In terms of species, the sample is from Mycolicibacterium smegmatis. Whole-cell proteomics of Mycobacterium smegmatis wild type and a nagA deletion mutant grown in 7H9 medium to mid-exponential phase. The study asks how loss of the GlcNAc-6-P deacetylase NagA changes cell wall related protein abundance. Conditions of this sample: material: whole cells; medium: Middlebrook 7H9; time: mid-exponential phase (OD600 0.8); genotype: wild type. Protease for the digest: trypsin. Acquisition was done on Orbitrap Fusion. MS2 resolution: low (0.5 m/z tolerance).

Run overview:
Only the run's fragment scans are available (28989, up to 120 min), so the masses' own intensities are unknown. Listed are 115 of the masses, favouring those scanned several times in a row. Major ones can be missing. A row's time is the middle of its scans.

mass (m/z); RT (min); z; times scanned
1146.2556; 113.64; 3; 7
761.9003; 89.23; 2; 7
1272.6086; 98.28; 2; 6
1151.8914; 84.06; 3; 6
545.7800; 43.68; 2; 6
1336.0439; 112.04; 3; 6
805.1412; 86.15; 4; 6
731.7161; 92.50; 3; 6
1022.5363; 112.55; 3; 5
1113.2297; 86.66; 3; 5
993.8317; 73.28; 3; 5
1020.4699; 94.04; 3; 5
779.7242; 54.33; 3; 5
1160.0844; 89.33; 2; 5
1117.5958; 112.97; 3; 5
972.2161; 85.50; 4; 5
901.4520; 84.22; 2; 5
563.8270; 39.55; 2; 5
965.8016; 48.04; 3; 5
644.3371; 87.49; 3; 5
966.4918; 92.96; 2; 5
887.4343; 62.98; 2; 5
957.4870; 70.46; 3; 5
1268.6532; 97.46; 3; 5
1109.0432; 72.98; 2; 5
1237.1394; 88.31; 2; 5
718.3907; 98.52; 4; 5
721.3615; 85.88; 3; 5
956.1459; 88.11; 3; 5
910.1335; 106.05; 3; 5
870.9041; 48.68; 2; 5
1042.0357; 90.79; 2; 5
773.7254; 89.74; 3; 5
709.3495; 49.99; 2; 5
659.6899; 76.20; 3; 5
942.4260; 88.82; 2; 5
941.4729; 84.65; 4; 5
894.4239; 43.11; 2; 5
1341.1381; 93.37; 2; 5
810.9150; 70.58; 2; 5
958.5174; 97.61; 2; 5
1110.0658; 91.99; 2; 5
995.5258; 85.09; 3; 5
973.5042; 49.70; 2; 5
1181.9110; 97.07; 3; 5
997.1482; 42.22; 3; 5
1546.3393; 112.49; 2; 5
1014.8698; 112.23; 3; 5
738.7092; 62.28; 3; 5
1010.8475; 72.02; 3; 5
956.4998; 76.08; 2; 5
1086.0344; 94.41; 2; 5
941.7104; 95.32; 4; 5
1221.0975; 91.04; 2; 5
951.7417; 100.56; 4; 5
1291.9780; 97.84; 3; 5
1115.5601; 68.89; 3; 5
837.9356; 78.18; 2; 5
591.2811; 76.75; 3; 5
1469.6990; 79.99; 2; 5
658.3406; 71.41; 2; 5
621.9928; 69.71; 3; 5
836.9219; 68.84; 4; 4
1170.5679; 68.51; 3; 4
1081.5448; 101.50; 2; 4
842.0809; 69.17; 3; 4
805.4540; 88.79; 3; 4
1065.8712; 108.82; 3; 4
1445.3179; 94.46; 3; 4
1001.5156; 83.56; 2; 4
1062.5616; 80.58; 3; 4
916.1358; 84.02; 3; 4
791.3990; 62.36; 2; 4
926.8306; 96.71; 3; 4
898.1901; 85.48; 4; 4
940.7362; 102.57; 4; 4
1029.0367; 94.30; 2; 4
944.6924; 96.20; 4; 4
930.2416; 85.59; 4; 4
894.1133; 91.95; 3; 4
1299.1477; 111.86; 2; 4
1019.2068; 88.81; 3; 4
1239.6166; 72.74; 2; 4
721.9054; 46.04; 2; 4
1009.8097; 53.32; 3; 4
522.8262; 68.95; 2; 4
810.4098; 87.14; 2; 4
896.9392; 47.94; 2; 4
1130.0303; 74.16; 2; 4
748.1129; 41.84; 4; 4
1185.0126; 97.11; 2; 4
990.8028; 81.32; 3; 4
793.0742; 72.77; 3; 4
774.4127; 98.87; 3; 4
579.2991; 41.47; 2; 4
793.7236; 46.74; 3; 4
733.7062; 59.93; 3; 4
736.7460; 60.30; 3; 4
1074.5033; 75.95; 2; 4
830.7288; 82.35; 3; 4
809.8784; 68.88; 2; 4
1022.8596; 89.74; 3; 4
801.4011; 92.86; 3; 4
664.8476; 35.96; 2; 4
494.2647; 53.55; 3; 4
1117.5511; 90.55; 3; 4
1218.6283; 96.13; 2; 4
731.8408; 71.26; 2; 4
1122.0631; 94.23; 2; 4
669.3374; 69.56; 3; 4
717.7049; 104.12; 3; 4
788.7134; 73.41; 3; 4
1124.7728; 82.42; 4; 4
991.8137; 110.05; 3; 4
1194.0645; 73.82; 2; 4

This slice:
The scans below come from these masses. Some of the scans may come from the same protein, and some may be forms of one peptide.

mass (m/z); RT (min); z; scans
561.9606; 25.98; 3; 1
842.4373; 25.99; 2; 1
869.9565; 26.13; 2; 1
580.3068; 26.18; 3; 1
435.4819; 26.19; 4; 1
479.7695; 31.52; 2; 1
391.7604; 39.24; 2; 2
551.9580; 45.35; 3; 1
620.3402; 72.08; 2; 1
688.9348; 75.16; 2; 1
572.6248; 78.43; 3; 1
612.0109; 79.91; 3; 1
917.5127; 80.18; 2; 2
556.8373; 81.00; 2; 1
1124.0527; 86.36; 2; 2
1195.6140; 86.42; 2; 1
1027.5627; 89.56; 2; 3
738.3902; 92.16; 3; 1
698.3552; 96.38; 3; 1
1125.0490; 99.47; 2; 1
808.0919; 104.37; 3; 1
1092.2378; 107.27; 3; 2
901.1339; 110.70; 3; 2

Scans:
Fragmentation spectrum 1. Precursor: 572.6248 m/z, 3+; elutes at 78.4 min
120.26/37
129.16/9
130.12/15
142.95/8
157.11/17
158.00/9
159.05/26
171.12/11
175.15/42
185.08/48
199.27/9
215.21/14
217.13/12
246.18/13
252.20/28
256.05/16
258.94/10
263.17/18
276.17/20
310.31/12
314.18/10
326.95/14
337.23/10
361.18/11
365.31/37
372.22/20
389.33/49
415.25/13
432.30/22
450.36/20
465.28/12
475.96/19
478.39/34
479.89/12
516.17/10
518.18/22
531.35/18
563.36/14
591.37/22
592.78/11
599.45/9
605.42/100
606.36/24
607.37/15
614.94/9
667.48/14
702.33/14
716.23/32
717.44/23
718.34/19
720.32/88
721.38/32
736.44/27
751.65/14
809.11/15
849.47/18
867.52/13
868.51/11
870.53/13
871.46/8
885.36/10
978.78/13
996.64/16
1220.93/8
Sequence: IGGHLLEEFDSELTR
Match confidence: 99%
Runners-up: none found
Protein: 3-oxoacyl-[acyl-carrier-protein] synthase 2 (MSMEG_4328, A0R0B5)
Fragment matches:
y1	175.15
y2	276.17
y3	389.33
y4	518.18
y5	605.42
y6	720.32
y7	867.52
y13+++	516.17
b2	171.12
b4	365.31
b5	478.39
b6	591.37
b8	849.47
y1-H2O	157.11
y3-NH3	372.22
a4	337.23
b7++ or y6++	361.18
y9++ or a6	563.36
y6-H2O or b7-H2O	702.33
b9 or y8	996.64
F immonium	120.26
y5 M+1	606.36
y6 M+1	721.38

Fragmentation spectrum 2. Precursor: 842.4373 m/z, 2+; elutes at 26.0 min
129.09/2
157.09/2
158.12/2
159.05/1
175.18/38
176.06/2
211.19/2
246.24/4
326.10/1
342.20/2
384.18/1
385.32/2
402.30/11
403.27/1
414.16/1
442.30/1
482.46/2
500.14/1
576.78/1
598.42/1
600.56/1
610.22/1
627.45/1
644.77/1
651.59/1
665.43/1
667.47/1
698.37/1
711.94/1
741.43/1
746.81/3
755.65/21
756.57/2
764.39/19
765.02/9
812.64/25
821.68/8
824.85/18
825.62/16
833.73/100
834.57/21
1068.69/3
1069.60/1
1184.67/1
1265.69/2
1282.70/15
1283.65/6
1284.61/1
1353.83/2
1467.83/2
Sequence: RVWANAGSPEVDARR
Match confidence: 99%
Runners-up: none found
Protein: 3-oxoacyl-[acyl-carrier-protein] synthase 2 (MSMEG_4328, A0R0B5)
Fragment matches:
y1	175.18
y3	402.30
y14++	764.39
b5	627.45
b10	1068.69
b12	1282.70
y1-H2O	157.09
y3-NH3	385.32
a1	129.09
precursor-H2O++	833.73
y3 M+1	403.27
b10 M+1	1069.60
b12 M+1	1283.65

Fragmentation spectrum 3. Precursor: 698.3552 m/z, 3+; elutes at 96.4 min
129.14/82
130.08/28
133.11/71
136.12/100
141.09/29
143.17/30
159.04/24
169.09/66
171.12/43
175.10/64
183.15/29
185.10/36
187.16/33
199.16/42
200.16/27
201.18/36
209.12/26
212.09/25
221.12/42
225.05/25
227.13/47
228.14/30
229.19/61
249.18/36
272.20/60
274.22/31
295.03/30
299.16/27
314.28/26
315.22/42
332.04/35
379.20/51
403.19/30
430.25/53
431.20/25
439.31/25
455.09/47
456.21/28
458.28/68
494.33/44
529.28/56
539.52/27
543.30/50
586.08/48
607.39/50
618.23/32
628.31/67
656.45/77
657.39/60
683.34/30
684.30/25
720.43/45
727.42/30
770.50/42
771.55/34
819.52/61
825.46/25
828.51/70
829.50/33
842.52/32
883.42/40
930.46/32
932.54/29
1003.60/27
Sequence: NLNNLDPEIDLDVVAGEPR
Match confidence: 99%
Runners-up: none found
Protein: 3-oxoacyl-[acyl-carrier-protein] synthase 2 (MSMEG_4328, A0R0B5)
Fragment matches:
y1	175.10
y2	272.20
y4	458.28
y5	529.28
y6	628.31
y7	727.42
y8	842.52
y15++	819.52
y8-NH3	825.46
a3	314.28

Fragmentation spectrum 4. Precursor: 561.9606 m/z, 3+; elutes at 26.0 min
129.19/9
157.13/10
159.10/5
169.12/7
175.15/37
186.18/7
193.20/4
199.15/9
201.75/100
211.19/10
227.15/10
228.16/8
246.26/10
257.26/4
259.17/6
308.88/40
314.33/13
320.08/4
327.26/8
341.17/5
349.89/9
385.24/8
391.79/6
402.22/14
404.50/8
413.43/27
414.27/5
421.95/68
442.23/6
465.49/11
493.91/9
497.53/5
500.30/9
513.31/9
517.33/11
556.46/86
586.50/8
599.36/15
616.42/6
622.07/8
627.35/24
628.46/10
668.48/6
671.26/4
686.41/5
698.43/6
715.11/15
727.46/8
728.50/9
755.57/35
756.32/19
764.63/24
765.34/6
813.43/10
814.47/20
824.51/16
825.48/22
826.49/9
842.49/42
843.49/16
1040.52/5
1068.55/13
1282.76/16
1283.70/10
The same neutral mass as scan 2, at another charge and at about the same time. Shared peaks include that scan's b5, b10, b12, y1, y3 and y14++.
Sequence: RVWANAGSPEVDARR
Match confidence: 99%
Runners-up: none found
Protein: 3-oxoacyl-[acyl-carrier-protein] synthase 2 (MSMEG_4328, A0R0B5)
Fragment matches:
y1	175.15
y3	402.22
y3++	201.75
y4	517.33
y4++	259.17
y5	616.42
y5++	308.88
y8++	465.49
y9++	493.91
y11++	586.50
y12++	622.07
y13++	715.11
y14++	764.63
b3	442.23
b4	513.31
b4++	257.26
b5	627.35
b5++	314.33
b6	698.43
b6++	349.89
b10	1068.55
b12	1282.76
b14++	755.57
y1-H2O	157.13
y3-NH3	385.24
y4-NH3	500.30
y6-H2O	727.46
y6-NH3	728.50
b13-H2O++	668.48
a1	129.19
y7++ or b8++	421.95
y5-NH3 or a5	599.36
y7-H2O or b8-H2O	824.51
y7 or b8	842.49
W immonium	159.10
b5 M+1	628.46
b12 M+1	1283.70

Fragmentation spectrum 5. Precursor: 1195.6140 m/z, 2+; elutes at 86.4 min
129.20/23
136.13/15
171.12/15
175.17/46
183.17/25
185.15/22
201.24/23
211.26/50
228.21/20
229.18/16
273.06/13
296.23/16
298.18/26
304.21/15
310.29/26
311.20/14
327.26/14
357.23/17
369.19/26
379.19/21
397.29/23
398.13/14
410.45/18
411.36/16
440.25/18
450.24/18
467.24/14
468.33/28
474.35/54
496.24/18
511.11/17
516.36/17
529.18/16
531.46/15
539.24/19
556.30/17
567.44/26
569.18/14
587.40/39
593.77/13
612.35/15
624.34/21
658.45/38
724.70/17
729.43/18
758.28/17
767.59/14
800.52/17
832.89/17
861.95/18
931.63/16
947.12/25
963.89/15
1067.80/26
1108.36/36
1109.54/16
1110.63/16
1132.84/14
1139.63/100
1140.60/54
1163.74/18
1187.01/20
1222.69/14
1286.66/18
Sequence: AVSPLVVQM(+15.99)YM(+15.99)PNGAAAAIGLER
Match confidence: 99%
Runners-up: none found
Protein: 3-oxoacyl-[acyl-carrier-protein] synthase 2 (MSMEG_4328, A0R0B5)
Fragment matches:
y1	175.17
y2	304.21
y4	474.35
y5	587.40
y6	658.45
y7	729.43
y8	800.52
y12	1139.63
y13	1286.66
b2	171.12
b5	468.33
b6	567.44
b5-H2O	450.24
a4	327.26
a5	440.25
Y immonium	136.13
y12 M+1	1140.60

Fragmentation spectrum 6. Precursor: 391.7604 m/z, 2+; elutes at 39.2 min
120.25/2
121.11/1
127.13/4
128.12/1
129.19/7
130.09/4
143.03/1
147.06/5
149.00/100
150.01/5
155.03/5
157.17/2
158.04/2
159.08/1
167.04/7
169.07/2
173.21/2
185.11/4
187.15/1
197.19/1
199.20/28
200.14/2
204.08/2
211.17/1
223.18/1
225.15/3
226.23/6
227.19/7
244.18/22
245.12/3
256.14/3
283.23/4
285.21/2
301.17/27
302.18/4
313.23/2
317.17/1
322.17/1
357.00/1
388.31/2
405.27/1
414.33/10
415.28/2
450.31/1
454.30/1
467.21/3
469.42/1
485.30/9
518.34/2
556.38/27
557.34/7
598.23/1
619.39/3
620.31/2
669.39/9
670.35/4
Sequence: LLAALGPK
Match confidence: 99%
Runners-up: none found
Protein: Luciferase-like oxidoreductase (MSMEI_6425, I7GFZ2)
Fragment matches:
y1	147.06
y2	244.18
y3	301.17
y4	414.33
y5	485.30
y6	556.38
y7	669.39
b2	227.19
y1-H2O	129.19
y2-H2O	226.23
y3-H2O	283.23
a2	199.20
y4 M+1	415.28
y6 M+1	557.34
y7 M+1	670.35

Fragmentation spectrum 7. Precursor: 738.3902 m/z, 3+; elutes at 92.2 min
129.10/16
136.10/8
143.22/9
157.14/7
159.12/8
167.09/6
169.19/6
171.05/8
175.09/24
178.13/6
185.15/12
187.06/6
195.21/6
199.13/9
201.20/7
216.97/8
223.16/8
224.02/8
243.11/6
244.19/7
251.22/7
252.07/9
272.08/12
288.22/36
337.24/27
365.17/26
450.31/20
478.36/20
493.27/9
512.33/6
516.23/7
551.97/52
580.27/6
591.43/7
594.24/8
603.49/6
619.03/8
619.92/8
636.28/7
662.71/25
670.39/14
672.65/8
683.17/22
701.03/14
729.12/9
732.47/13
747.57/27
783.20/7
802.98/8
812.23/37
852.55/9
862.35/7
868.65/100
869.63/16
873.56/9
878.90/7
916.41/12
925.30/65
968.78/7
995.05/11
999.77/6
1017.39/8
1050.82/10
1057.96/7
Against scan 1, this peptide measures about 497.30 Da heavier. Shared peaks include that scan's b2, b4, b5, b6 and y1.
Sequence: IGGHLLEEFDSELTRVELR
Match confidence: 99%
Runners-up: none found
Protein: 3-oxoacyl-[acyl-carrier-protein] synthase 2 (MSMEG_4328, A0R0B5)
Fragment matches:
y1	175.09
y2	288.22
y4	516.23
y5	672.65
y9++	551.97
y11++	683.17
y12++	747.57
y13++	812.23
y14++	868.65
y15++	925.30
y16+++	662.71
y18++	1050.82
y18+++	701.03
b2	171.05
b4	365.17
b5	478.36
b6	591.43
y1-H2O	157.14
y13-H2O++	802.98
a2	143.22
precursor-H2O+++	732.47

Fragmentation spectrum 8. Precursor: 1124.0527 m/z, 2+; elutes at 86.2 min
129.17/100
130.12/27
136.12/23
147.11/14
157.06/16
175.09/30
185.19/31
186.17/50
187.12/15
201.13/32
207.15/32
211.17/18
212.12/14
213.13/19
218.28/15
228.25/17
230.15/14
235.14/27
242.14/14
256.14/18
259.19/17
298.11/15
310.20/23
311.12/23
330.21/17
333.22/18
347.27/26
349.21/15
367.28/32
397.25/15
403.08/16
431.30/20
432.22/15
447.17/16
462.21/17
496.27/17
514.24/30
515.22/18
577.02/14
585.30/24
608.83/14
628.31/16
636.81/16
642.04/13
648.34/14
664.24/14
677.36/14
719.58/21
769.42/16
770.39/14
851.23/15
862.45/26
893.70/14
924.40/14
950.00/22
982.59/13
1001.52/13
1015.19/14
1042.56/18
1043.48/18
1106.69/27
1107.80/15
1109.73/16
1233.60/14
Sequence: YAINNSFGFGGHNVALAFGKY
Match confidence: 99%
Runners-up: none found
Protein: 3-oxoacyl-[acyl-carrier-protein] synthase 2 (MSMEG_4328, A0R0B5)
Fragment matches:
y2	310.20
y3	367.28
y4	514.24
y5	585.30
y7	769.42
y9	982.59
y12	1233.60
y14++	719.58
y17++	893.70
y20++	1042.56
b2	235.14
b4	462.21
y3-H2O	349.21
y4-H2O	496.27
b3-H2O	330.21
a2	207.15
a10	1043.48

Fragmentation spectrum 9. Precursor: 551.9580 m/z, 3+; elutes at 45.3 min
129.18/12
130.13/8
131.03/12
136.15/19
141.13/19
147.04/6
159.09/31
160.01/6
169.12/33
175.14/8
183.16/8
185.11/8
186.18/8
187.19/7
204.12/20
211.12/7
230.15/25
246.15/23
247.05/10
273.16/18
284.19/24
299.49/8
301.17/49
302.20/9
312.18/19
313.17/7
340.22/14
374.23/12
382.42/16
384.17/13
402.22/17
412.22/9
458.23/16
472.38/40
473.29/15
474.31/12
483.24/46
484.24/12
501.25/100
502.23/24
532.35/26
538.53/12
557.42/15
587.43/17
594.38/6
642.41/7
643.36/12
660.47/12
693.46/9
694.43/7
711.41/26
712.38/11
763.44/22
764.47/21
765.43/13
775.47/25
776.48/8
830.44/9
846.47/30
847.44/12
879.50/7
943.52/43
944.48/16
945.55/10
Sequence: HYTVPLPADQGTGLGK
Match confidence: 99%
Runners-up: none found
Protein: Luciferase-like oxidoreductase (MSMEI_6425, I7GFZ2)
Fragment matches:
y1	147.04
y2	204.12
y3++	159.09
y4	374.23
y6	532.35
y8	775.47
y9	846.47
y10	943.52
y10++	472.38
b2	301.17
b3	402.22
b4	501.25
b6	711.41
b8	879.50
y1-H2O	129.18
y7-H2O	642.41
y7-NH3	643.36
b3-H2O	384.17
b4-H2O	483.24
a2	273.16
y7 or b13-H2O++	660.47
Y immonium	136.15
b4-H2O M+1	484.24
b4 M+1	502.23
b6 M+1	712.38
y8 M+1	776.48
y9 M+1	847.44
y10 M+1	944.48

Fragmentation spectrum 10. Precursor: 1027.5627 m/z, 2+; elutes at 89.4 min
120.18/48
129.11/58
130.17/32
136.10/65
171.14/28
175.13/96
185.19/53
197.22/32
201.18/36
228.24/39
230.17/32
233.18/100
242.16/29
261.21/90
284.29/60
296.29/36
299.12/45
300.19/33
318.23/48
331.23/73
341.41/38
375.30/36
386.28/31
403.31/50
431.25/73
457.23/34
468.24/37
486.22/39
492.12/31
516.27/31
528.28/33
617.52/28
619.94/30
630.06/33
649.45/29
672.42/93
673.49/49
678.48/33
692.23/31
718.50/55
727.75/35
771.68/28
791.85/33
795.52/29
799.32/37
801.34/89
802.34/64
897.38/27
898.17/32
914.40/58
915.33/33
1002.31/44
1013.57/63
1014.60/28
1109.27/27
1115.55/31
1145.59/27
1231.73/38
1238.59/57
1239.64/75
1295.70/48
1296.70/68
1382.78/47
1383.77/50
Sequence: FILGLGASGPQVIEGFHGVR
Match confidence: 99%
Runners-up: none found
Protein: Luciferase-like oxidoreductase (MSMEI_6425, I7GFZ2)
Fragment matches:
y1	175.13
y3	331.23
y4	468.24
y7	801.34
y8	914.40
y9	1013.57
y11	1238.59
y11++	619.94
y12	1295.70
y13	1382.78
b2	261.21
b4	431.25
a2	233.18
a4	403.31
y6 or b7	672.42
y8-NH3 or y18++	897.38
y8 M+1	915.33
y9 M+1	1014.60
y13 M+1	1383.77

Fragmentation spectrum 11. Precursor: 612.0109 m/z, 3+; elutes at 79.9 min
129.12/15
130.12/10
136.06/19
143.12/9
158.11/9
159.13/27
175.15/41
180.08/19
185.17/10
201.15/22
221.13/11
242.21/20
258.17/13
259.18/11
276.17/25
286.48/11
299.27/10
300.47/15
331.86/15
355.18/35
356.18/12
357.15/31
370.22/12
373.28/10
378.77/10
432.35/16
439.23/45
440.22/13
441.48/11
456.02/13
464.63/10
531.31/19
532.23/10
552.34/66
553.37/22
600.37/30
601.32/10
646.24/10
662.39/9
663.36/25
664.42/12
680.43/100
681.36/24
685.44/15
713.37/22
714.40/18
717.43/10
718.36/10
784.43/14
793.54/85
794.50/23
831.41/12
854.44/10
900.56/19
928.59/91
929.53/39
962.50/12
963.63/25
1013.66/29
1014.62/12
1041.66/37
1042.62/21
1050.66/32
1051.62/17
Sequence: TDRVQLASGILQLYTR
Match confidence: 99%
Runners-up: none found
Protein: Luciferase-like oxidoreductase (MSMEI_6425, I7GFZ2)
Fragment matches:
y1	175.15
y2	276.17
y3	439.23
y4	552.34
y5	680.43
y6	793.54
y8	963.63
y9	1050.66
b3	373.28
b5	600.37
b6	713.37
b6++	357.15
b7	784.43
b9	928.59
b10	1041.66
y1-NH3	158.11
y2-H2O	258.17
y5-H2O	662.39
y5-NH3	663.36
b3-H2O	355.18
a6	685.44
Y immonium	136.06
y3 M+1	440.22
y4 M+1	553.37
b5 M+1	601.32
y5-NH3 M+1	664.42
y5 M+1	681.36
y6 M+1	794.50
b9 M+1	929.53
b10 M+1	1042.62
y9 M+1	1051.62

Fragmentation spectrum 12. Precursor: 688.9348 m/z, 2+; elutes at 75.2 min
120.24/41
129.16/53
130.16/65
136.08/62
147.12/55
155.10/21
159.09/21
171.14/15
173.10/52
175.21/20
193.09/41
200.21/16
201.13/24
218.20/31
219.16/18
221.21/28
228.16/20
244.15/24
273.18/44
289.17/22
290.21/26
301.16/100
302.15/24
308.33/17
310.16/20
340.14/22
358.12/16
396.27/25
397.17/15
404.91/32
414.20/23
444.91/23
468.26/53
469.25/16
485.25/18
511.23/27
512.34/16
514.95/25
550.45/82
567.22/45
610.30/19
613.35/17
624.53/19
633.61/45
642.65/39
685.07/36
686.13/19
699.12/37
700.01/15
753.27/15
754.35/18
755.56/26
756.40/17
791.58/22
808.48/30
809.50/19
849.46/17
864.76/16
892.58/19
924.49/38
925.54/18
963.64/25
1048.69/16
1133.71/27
Against scan 6, the neutral mass is about 594.35 Da heavier. Shared peaks include that scan's y1, y2, y3, y4 and y5.
Sequence: ERIPVLLAALGPK
Match confidence: 98%
Runners-up: none found
Protein: Luciferase-like oxidoreductase (MSMEI_6425, I7GFZ2)
Fragment matches:
y1	147.12
y2	244.15
y3	301.16
y4	414.20
y5	485.25
y12++	624.53
b8	892.58
b9	963.64
b11	1133.71
y1-H2O	129.16
y4-H2O	396.27
a4 or y5-NH3	468.26

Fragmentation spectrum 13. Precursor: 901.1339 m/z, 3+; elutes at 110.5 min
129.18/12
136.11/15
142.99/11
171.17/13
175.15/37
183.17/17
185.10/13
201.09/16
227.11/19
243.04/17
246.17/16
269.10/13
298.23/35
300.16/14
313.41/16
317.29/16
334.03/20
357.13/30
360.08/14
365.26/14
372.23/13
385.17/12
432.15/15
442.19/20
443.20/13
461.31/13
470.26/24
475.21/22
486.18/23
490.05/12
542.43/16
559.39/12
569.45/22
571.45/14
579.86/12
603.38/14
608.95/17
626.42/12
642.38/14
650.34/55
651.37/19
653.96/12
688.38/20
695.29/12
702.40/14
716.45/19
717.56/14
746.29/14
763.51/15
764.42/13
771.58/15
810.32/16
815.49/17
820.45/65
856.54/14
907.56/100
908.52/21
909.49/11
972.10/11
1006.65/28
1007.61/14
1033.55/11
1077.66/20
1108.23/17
Sequence: AGLDIVFVPEAYSFDAVSGLGYLAAR
Match confidence: 99%
Runners-up: none found
Protein: Luciferase-like oxidoreductase (MSMEI_6425, I7GFZ2)
Fragment matches:
y1	175.15
y2	246.17
y3	317.29
y6	650.34
y7	763.51
y8	820.45
y9	907.56
y10	1006.65
y11	1077.66
b2	129.18
b4	357.13
b5	470.26
b6	569.45
b7	716.45
b8	815.49
y3-NH3	300.16
a7	688.38
Y immonium	136.11
y6 M+1	651.37
y9 M+1	908.52
y10 M+1	1007.61

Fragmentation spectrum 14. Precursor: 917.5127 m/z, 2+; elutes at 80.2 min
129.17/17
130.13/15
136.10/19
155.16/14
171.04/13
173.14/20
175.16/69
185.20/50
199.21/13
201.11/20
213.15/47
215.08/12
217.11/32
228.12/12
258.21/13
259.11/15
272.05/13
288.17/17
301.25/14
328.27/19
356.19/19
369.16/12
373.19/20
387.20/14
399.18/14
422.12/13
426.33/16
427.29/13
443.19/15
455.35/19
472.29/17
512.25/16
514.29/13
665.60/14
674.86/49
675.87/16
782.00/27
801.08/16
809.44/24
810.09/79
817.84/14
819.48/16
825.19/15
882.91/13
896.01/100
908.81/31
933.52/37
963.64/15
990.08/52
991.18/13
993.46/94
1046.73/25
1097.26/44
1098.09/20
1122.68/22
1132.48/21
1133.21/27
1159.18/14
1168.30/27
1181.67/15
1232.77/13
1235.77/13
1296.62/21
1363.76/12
Same neutral mass as scan 11, in a different charge state and at about the same time. The peaks in common include that scan's b3, y1 and y8.
Sequence: TDRVQLASGILQLYTR
Match confidence: 90%
Runners-up: none found
Protein: Luciferase-like oxidoreductase (MSMEI_6425, I7GFZ2)
Fragment matches:
y1	175.16
y8	963.64
y14++	809.44
b2	217.11
b3	373.19
b4	472.29
y2-H2O	258.21
y2-NH3	259.11
b2-H2O	199.21
b3-NH3	356.19
b4-NH3	455.35
precursor-H2O++	908.81
Y immonium	136.10

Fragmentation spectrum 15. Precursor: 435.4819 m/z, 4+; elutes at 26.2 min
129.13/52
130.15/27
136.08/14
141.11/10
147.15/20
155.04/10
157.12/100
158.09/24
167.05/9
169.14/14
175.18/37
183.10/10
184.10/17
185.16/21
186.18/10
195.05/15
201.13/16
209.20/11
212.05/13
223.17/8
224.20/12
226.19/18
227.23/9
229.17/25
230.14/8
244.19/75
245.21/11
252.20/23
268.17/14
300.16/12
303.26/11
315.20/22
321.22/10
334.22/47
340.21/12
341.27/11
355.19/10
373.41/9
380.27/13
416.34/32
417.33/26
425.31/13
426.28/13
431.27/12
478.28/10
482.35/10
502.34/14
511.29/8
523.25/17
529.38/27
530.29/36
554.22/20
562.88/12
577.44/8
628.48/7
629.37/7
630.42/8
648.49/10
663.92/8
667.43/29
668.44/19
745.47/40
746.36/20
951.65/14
Sequence: AINNAMGGHKPAVYAPK
Match confidence: 99%
Runners-up: none found
Protein: 3-oxoacyl-[acyl-carrier-protein] synthase 2 (MSMEG_4328, A0R0B5)
Fragment matches:
y1	147.15
y2	244.19
y3	315.20
y4	478.28
y5	577.44
y6	648.49
y7	745.47
y7++	373.41
y11++	562.88
y12++	628.48
y13++	663.92
b2	185.16
y1-H2O	129.13
y2-H2O	226.19
y6-H2O	630.42
a2	157.12
precursor-H2O++++	431.27
Y immonium	136.08
y7 M+1	746.36

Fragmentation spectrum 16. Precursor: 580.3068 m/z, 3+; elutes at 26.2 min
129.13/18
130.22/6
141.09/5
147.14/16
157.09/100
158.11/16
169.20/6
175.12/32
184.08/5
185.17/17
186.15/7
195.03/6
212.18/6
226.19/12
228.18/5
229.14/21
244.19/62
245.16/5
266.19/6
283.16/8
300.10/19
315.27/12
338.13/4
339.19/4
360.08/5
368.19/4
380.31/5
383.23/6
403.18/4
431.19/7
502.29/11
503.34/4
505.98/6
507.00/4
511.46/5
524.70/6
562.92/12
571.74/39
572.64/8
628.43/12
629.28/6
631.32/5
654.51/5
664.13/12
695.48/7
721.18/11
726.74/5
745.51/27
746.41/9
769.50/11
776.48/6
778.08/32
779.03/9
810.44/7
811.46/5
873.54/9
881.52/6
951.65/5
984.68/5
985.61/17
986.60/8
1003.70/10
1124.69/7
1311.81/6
Same neutral mass as scan 15, in a different charge state and at about the same time. The peaks in common include scan 15's b2, y1, y2, y3, y7, y11++, y12++ and y13++.
Sequence: AINNAMGGHKPAVYAPK
Match confidence: 99%
Runners-up: none found
Protein: 3-oxoacyl-[acyl-carrier-protein] synthase 2 (MSMEG_4328, A0R0B5)
Fragment matches:
y1	147.14
y2	244.19
y3	315.27
y7	745.51
y8	873.54
y9++	505.98
y11	1124.69
y11++	562.92
y12++	628.43
y13++	664.13
y14++	721.18
y15++	778.08
b2	185.17
y1-H2O	129.13
y2-H2O	226.19
a2	157.09
y7 M+1	746.41

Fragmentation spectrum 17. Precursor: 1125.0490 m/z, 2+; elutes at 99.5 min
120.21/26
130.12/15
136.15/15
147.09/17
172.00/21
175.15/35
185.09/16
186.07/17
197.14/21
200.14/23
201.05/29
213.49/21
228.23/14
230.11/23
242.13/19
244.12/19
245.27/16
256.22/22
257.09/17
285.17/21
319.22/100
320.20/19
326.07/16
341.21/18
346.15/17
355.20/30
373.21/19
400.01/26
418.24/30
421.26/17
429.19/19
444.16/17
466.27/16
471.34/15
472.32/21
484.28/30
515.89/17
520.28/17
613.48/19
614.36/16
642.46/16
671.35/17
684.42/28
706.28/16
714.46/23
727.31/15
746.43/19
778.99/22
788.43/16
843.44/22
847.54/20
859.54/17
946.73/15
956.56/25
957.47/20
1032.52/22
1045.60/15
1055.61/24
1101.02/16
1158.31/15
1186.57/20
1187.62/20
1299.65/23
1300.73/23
Sequence: NGFVFGEAGALMVIETEEHAK
Match confidence: 99%
Runners-up: none found
Protein: 3-oxoacyl-[acyl-carrier-protein] synthase 2 (MSMEG_4328, A0R0B5)
Fragment matches:
y1	147.09
y3	355.20
y4	484.28
y6	714.46
y7	843.44
y8	956.56
y9	1055.61
y10	1186.57
y11	1299.65
b2	172.00
b3	319.22
b4	418.24
y1-NH3	130.12
y2-H2O	200.14
y4-H2O	466.27
b11-H2O	1045.60
F immonium	120.21
y11 M+1	1300.73

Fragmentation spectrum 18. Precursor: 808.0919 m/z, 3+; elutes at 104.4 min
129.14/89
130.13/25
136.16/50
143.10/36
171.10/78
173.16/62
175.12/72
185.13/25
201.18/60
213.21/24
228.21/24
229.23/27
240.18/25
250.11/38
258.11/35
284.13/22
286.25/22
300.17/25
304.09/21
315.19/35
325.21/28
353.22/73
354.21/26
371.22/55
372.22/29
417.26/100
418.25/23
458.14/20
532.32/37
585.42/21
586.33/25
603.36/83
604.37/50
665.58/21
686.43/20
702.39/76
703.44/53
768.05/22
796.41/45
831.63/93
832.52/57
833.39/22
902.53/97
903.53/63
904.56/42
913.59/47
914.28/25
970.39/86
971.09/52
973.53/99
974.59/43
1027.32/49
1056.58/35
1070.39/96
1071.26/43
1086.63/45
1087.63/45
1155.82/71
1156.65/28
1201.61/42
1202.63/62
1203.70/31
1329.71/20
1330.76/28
Sequence: IGLSINYAGGFKDIAAEVADLER
Match confidence: 99%
Runners-up: none found
Protein: Luciferase-like oxidoreductase (MSMEI_6425, I7GFZ2)
Fragment matches:
y1	175.12
y2	304.09
y3	417.26
y4	532.32
y5	603.36
y6	702.39
y8	902.53
y9	973.53
y10	1086.63
y11	1201.61
y12	1329.71
y12++	665.58
y16++	831.63
y18++	970.39
y20++	1070.39
b2	171.10
b3	284.13
b4	371.22
y2-H2O	286.25
y5-H2O	585.42
y5-NH3	586.33
b4-H2O	353.22
a2	143.10
b16++ or y15++	796.41
Y immonium	136.16
y3 M+1	418.25
y8 M+1	903.53
y9 M+1	974.59

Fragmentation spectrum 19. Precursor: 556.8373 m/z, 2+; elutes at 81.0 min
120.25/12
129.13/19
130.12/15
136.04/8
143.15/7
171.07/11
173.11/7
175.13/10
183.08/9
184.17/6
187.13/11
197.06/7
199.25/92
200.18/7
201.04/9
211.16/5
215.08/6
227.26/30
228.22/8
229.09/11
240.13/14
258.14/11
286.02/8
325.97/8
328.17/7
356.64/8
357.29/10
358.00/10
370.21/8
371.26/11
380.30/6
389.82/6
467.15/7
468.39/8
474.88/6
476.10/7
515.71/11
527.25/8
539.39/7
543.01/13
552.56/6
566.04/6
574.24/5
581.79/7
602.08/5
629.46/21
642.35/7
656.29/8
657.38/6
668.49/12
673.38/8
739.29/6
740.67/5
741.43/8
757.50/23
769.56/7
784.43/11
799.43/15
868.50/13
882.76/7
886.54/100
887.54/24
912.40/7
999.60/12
Sequence: LIEQLRELV
Match confidence: 99%
Runners-up: none found
Protein: Luciferase-like oxidoreductase (MSMEI_6425, I7GFZ2)
Fragment matches:
y5	629.46
y6	757.50
y7	886.54
y8	999.60
b2	227.26
y7-H2O	868.50
a2	199.25
a3	328.17
y7 M+1	887.54

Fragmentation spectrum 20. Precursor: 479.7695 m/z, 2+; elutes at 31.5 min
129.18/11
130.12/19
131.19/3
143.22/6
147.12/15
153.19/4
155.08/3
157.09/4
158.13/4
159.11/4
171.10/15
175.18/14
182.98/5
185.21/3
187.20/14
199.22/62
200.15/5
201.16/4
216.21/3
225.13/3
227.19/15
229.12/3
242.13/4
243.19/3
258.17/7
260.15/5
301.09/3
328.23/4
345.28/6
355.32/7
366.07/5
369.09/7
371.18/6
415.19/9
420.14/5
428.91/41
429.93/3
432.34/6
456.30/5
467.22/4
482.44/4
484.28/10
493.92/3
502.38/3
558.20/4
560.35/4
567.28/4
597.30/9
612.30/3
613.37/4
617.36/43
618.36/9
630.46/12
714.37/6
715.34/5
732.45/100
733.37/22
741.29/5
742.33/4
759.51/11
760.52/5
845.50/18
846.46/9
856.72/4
Sequence: LLDGQSGIR
Match confidence: 99%
Runners-up: none found
Protein: 3-oxoacyl-[acyl-carrier-protein] synthase 2 (MSMEG_4328, A0R0B5)
Fragment matches:
y1	175.18
y3	345.28
y4	432.34
y5	560.35
y6	617.36
y7	732.45
y8	845.50
b2	227.19
y1-NH3	158.13
y3-NH3	328.23
y4-NH3	415.19
y7-H2O	714.37
b6-NH3	597.30
a2	199.22
y6 M+1	618.36
y7 M+1	733.37
y8 M+1	846.46

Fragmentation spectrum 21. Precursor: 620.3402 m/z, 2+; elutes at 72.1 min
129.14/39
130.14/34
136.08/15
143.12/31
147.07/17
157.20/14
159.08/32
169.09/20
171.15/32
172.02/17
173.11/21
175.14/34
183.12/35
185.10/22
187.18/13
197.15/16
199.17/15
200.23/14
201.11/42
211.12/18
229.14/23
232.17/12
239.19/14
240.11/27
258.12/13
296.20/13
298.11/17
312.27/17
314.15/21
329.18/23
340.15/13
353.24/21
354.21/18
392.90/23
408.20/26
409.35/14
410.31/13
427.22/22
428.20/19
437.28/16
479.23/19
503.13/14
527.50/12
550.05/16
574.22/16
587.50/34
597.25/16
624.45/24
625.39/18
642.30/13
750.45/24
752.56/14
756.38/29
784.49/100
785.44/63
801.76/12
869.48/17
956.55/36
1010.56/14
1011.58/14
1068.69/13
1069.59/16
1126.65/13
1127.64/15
Sequence: IGLSINYAGGFK
Match confidence: 99%
Runners-up: none found
Protein: Luciferase-like oxidoreductase (MSMEI_6425, I7GFZ2)
Fragment matches:
y1	147.07
y4	408.20
y5	479.23
y6	642.30
y7	756.38
y8	869.48
y9	956.55
y10	1069.59
y11	1126.65
b2	171.15
y1-H2O	129.14
b4-H2O	353.24
a2	143.12
Y immonium	136.08

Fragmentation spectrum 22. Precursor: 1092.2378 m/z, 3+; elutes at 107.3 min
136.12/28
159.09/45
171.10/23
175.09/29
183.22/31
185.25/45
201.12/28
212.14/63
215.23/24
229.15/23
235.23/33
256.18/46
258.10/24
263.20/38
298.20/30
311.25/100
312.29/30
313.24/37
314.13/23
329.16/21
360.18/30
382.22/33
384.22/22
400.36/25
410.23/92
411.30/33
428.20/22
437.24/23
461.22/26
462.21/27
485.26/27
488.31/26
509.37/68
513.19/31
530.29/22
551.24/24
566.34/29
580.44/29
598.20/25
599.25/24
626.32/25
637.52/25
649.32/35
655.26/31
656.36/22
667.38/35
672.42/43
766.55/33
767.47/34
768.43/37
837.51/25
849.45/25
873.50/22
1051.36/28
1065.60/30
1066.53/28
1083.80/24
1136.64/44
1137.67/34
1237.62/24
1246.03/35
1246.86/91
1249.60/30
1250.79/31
Sequence: AALSTGNGLPNVVVTGVAMTTALATDAESTWKK
Match confidence: 90%
Runners-up: none found
Protein: 3-oxoacyl-[acyl-carrier-protein] synthase 2 (MSMEG_4328, A0R0B5)
Fragment matches:
y3	461.22
y5	649.32
y7	849.45
y9	1065.60
y10	1136.64
y11	1249.60
y24++	1246.03
b3	256.18
b8	672.42
b7-NH3 or b13++	598.20
W immonium	159.09
y10 M+1	1137.67

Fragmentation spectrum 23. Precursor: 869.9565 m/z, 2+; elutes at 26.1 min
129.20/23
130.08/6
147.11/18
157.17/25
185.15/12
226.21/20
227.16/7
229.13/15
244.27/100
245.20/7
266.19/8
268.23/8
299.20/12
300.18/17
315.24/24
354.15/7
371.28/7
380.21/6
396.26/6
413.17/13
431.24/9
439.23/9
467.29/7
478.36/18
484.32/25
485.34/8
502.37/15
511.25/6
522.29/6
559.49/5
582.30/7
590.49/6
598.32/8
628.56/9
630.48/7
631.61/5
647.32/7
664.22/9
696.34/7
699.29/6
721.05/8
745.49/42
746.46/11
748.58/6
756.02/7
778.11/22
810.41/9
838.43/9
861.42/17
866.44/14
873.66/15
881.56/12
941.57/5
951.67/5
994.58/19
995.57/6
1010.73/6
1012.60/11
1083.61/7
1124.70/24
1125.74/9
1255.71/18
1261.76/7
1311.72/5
Same neutral mass as scan 15, at another charge and at about the same time. The peaks in common include that scan's b2, y1, y2, y3, y4, y7, y12++ and y13++.
Sequence: AINNAMGGHKPAVYAPK
Match confidence: 99%
Runners-up: none found
Protein: 3-oxoacyl-[acyl-carrier-protein] synthase 2 (MSMEG_4328, A0R0B5)
Fragment matches:
y1	147.11
y2	244.27
y3	315.24
y4	478.36
y7	745.49
y8	873.66
y9	1010.73
y11	1124.70
y12	1255.71
y12++	628.56
y13++	664.22
y14++	721.05
y15++	778.11
b2	185.15
b3	299.20
b4	413.17
b5	484.32
b9	866.44
b10	994.58
b13	1261.76
y1-H2O	129.20
y2-H2O	226.21
y5-H2O	559.49
y6-H2O	630.48
b4-NH3	396.26
b5-NH3	467.29
b6-NH3	598.32
a2	157.17
a9	838.43
b5 M+1	485.34
y7 M+1	746.46
b10 M+1	995.57
y11 M+1	1125.74

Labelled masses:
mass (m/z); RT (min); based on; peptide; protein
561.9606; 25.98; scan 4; RVWANAGSPEVDARR; 3-oxoacyl-[acyl-carrier-protein] synthase 2 (A0R0B5)
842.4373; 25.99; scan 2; RVWANAGSPEVDARR; 3-oxoacyl-[acyl-carrier-protein] synthase 2 (A0R0B5)
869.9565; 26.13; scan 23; AINNAMGGHKPAVYAPK; 3-oxoacyl-[acyl-carrier-protein] synthase 2 (A0R0B5)
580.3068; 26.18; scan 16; AINNAMGGHKPAVYAPK; 3-oxoacyl-[acyl-carrier-protein] synthase 2 (A0R0B5)
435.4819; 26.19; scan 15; AINNAMGGHKPAVYAPK; 3-oxoacyl-[acyl-carrier-protein] synthase 2 (A0R0B5)
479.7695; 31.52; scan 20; LLDGQSGIR; 3-oxoacyl-[acyl-carrier-protein] synthase 2 (A0R0B5)
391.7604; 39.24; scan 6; LLAALGPK; Luciferase-like oxidoreductase (I7GFZ2)
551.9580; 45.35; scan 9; HYTVPLPADQGTGLGK; Luciferase-like oxidoreductase (I7GFZ2)
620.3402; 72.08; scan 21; IGLSINYAGGFK; Luciferase-like oxidoreductase (I7GFZ2)
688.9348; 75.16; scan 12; ERIPVLLAALGPK; Luciferase-like oxidoreductase (I7GFZ2)
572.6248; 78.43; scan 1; IGGHLLEEFDSELTR; 3-oxoacyl-[acyl-carrier-protein] synthase 2 (A0R0B5)
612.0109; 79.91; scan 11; TDRVQLASGILQLYTR; Luciferase-like oxidoreductase (I7GFZ2)
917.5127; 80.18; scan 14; TDRVQLASGILQLYTR; Luciferase-like oxidoreductase (I7GFZ2)
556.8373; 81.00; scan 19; LIEQLRELV; Luciferase-like oxidoreductase (I7GFZ2)
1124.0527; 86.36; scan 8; YAINNSFGFGGHNVALAFGKY; 3-oxoacyl-[acyl-carrier-protein] synthase 2 (A0R0B5)
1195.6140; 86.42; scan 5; AVSPLVVQM(+15.99)YM(+15.99)PNGAAAAIGLER; 3-oxoacyl-[acyl-carrier-protein] synthase 2 (A0R0B5)
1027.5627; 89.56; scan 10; FILGLGASGPQVIEGFHGVR; Luciferase-like oxidoreductase (I7GFZ2)
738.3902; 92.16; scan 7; IGGHLLEEFDSELTRVELR; 3-oxoacyl-[acyl-carrier-protein] synthase 2 (A0R0B5)
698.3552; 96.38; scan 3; NLNNLDPEIDLDVVAGEPR; 3-oxoacyl-[acyl-carrier-protein] synthase 2 (A0R0B5)
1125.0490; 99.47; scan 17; NGFVFGEAGALMVIETEEHAK; 3-oxoacyl-[acyl-carrier-protein] synthase 2 (A0R0B5)
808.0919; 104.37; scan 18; IGLSINYAGGFKDIAAEVADLER; Luciferase-like oxidoreductase (I7GFZ2)
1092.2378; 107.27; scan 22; AALSTGNGLPNVVVTGVAMTTALATDAESTWKK; 3-oxoacyl-[acyl-carrier-protein] synthase 2 (A0R0B5)
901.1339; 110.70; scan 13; AGLDIVFVPEAYSFDAVSGLGYLAAR; Luciferase-like oxidoreductase (I7GFZ2)

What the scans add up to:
- Scans 1, 2, 3, 4, 5, 7, 8, 15, 16, 17, 20, 22 and 23: 10 peptides of 3-oxoacyl-[acyl-carrier-protein] synthase 2 (MSMEG_4328, A0R0B5). These scans cover residues 2-43, 59-77, 92-106, 135-157, 235-255, 325-341, 373-391 and 397-417 of its 417 residues.
- Scans 6, 9, 10, 11, 12, 13, 14, 18, 19 and 21: 9 peptides of Luciferase-like oxidoreductase (MSMEI_6425, I7GFZ2). These scans cover residues 3-67, 87-106, 136-151, 162-174 and 337-345 of its 345 residues.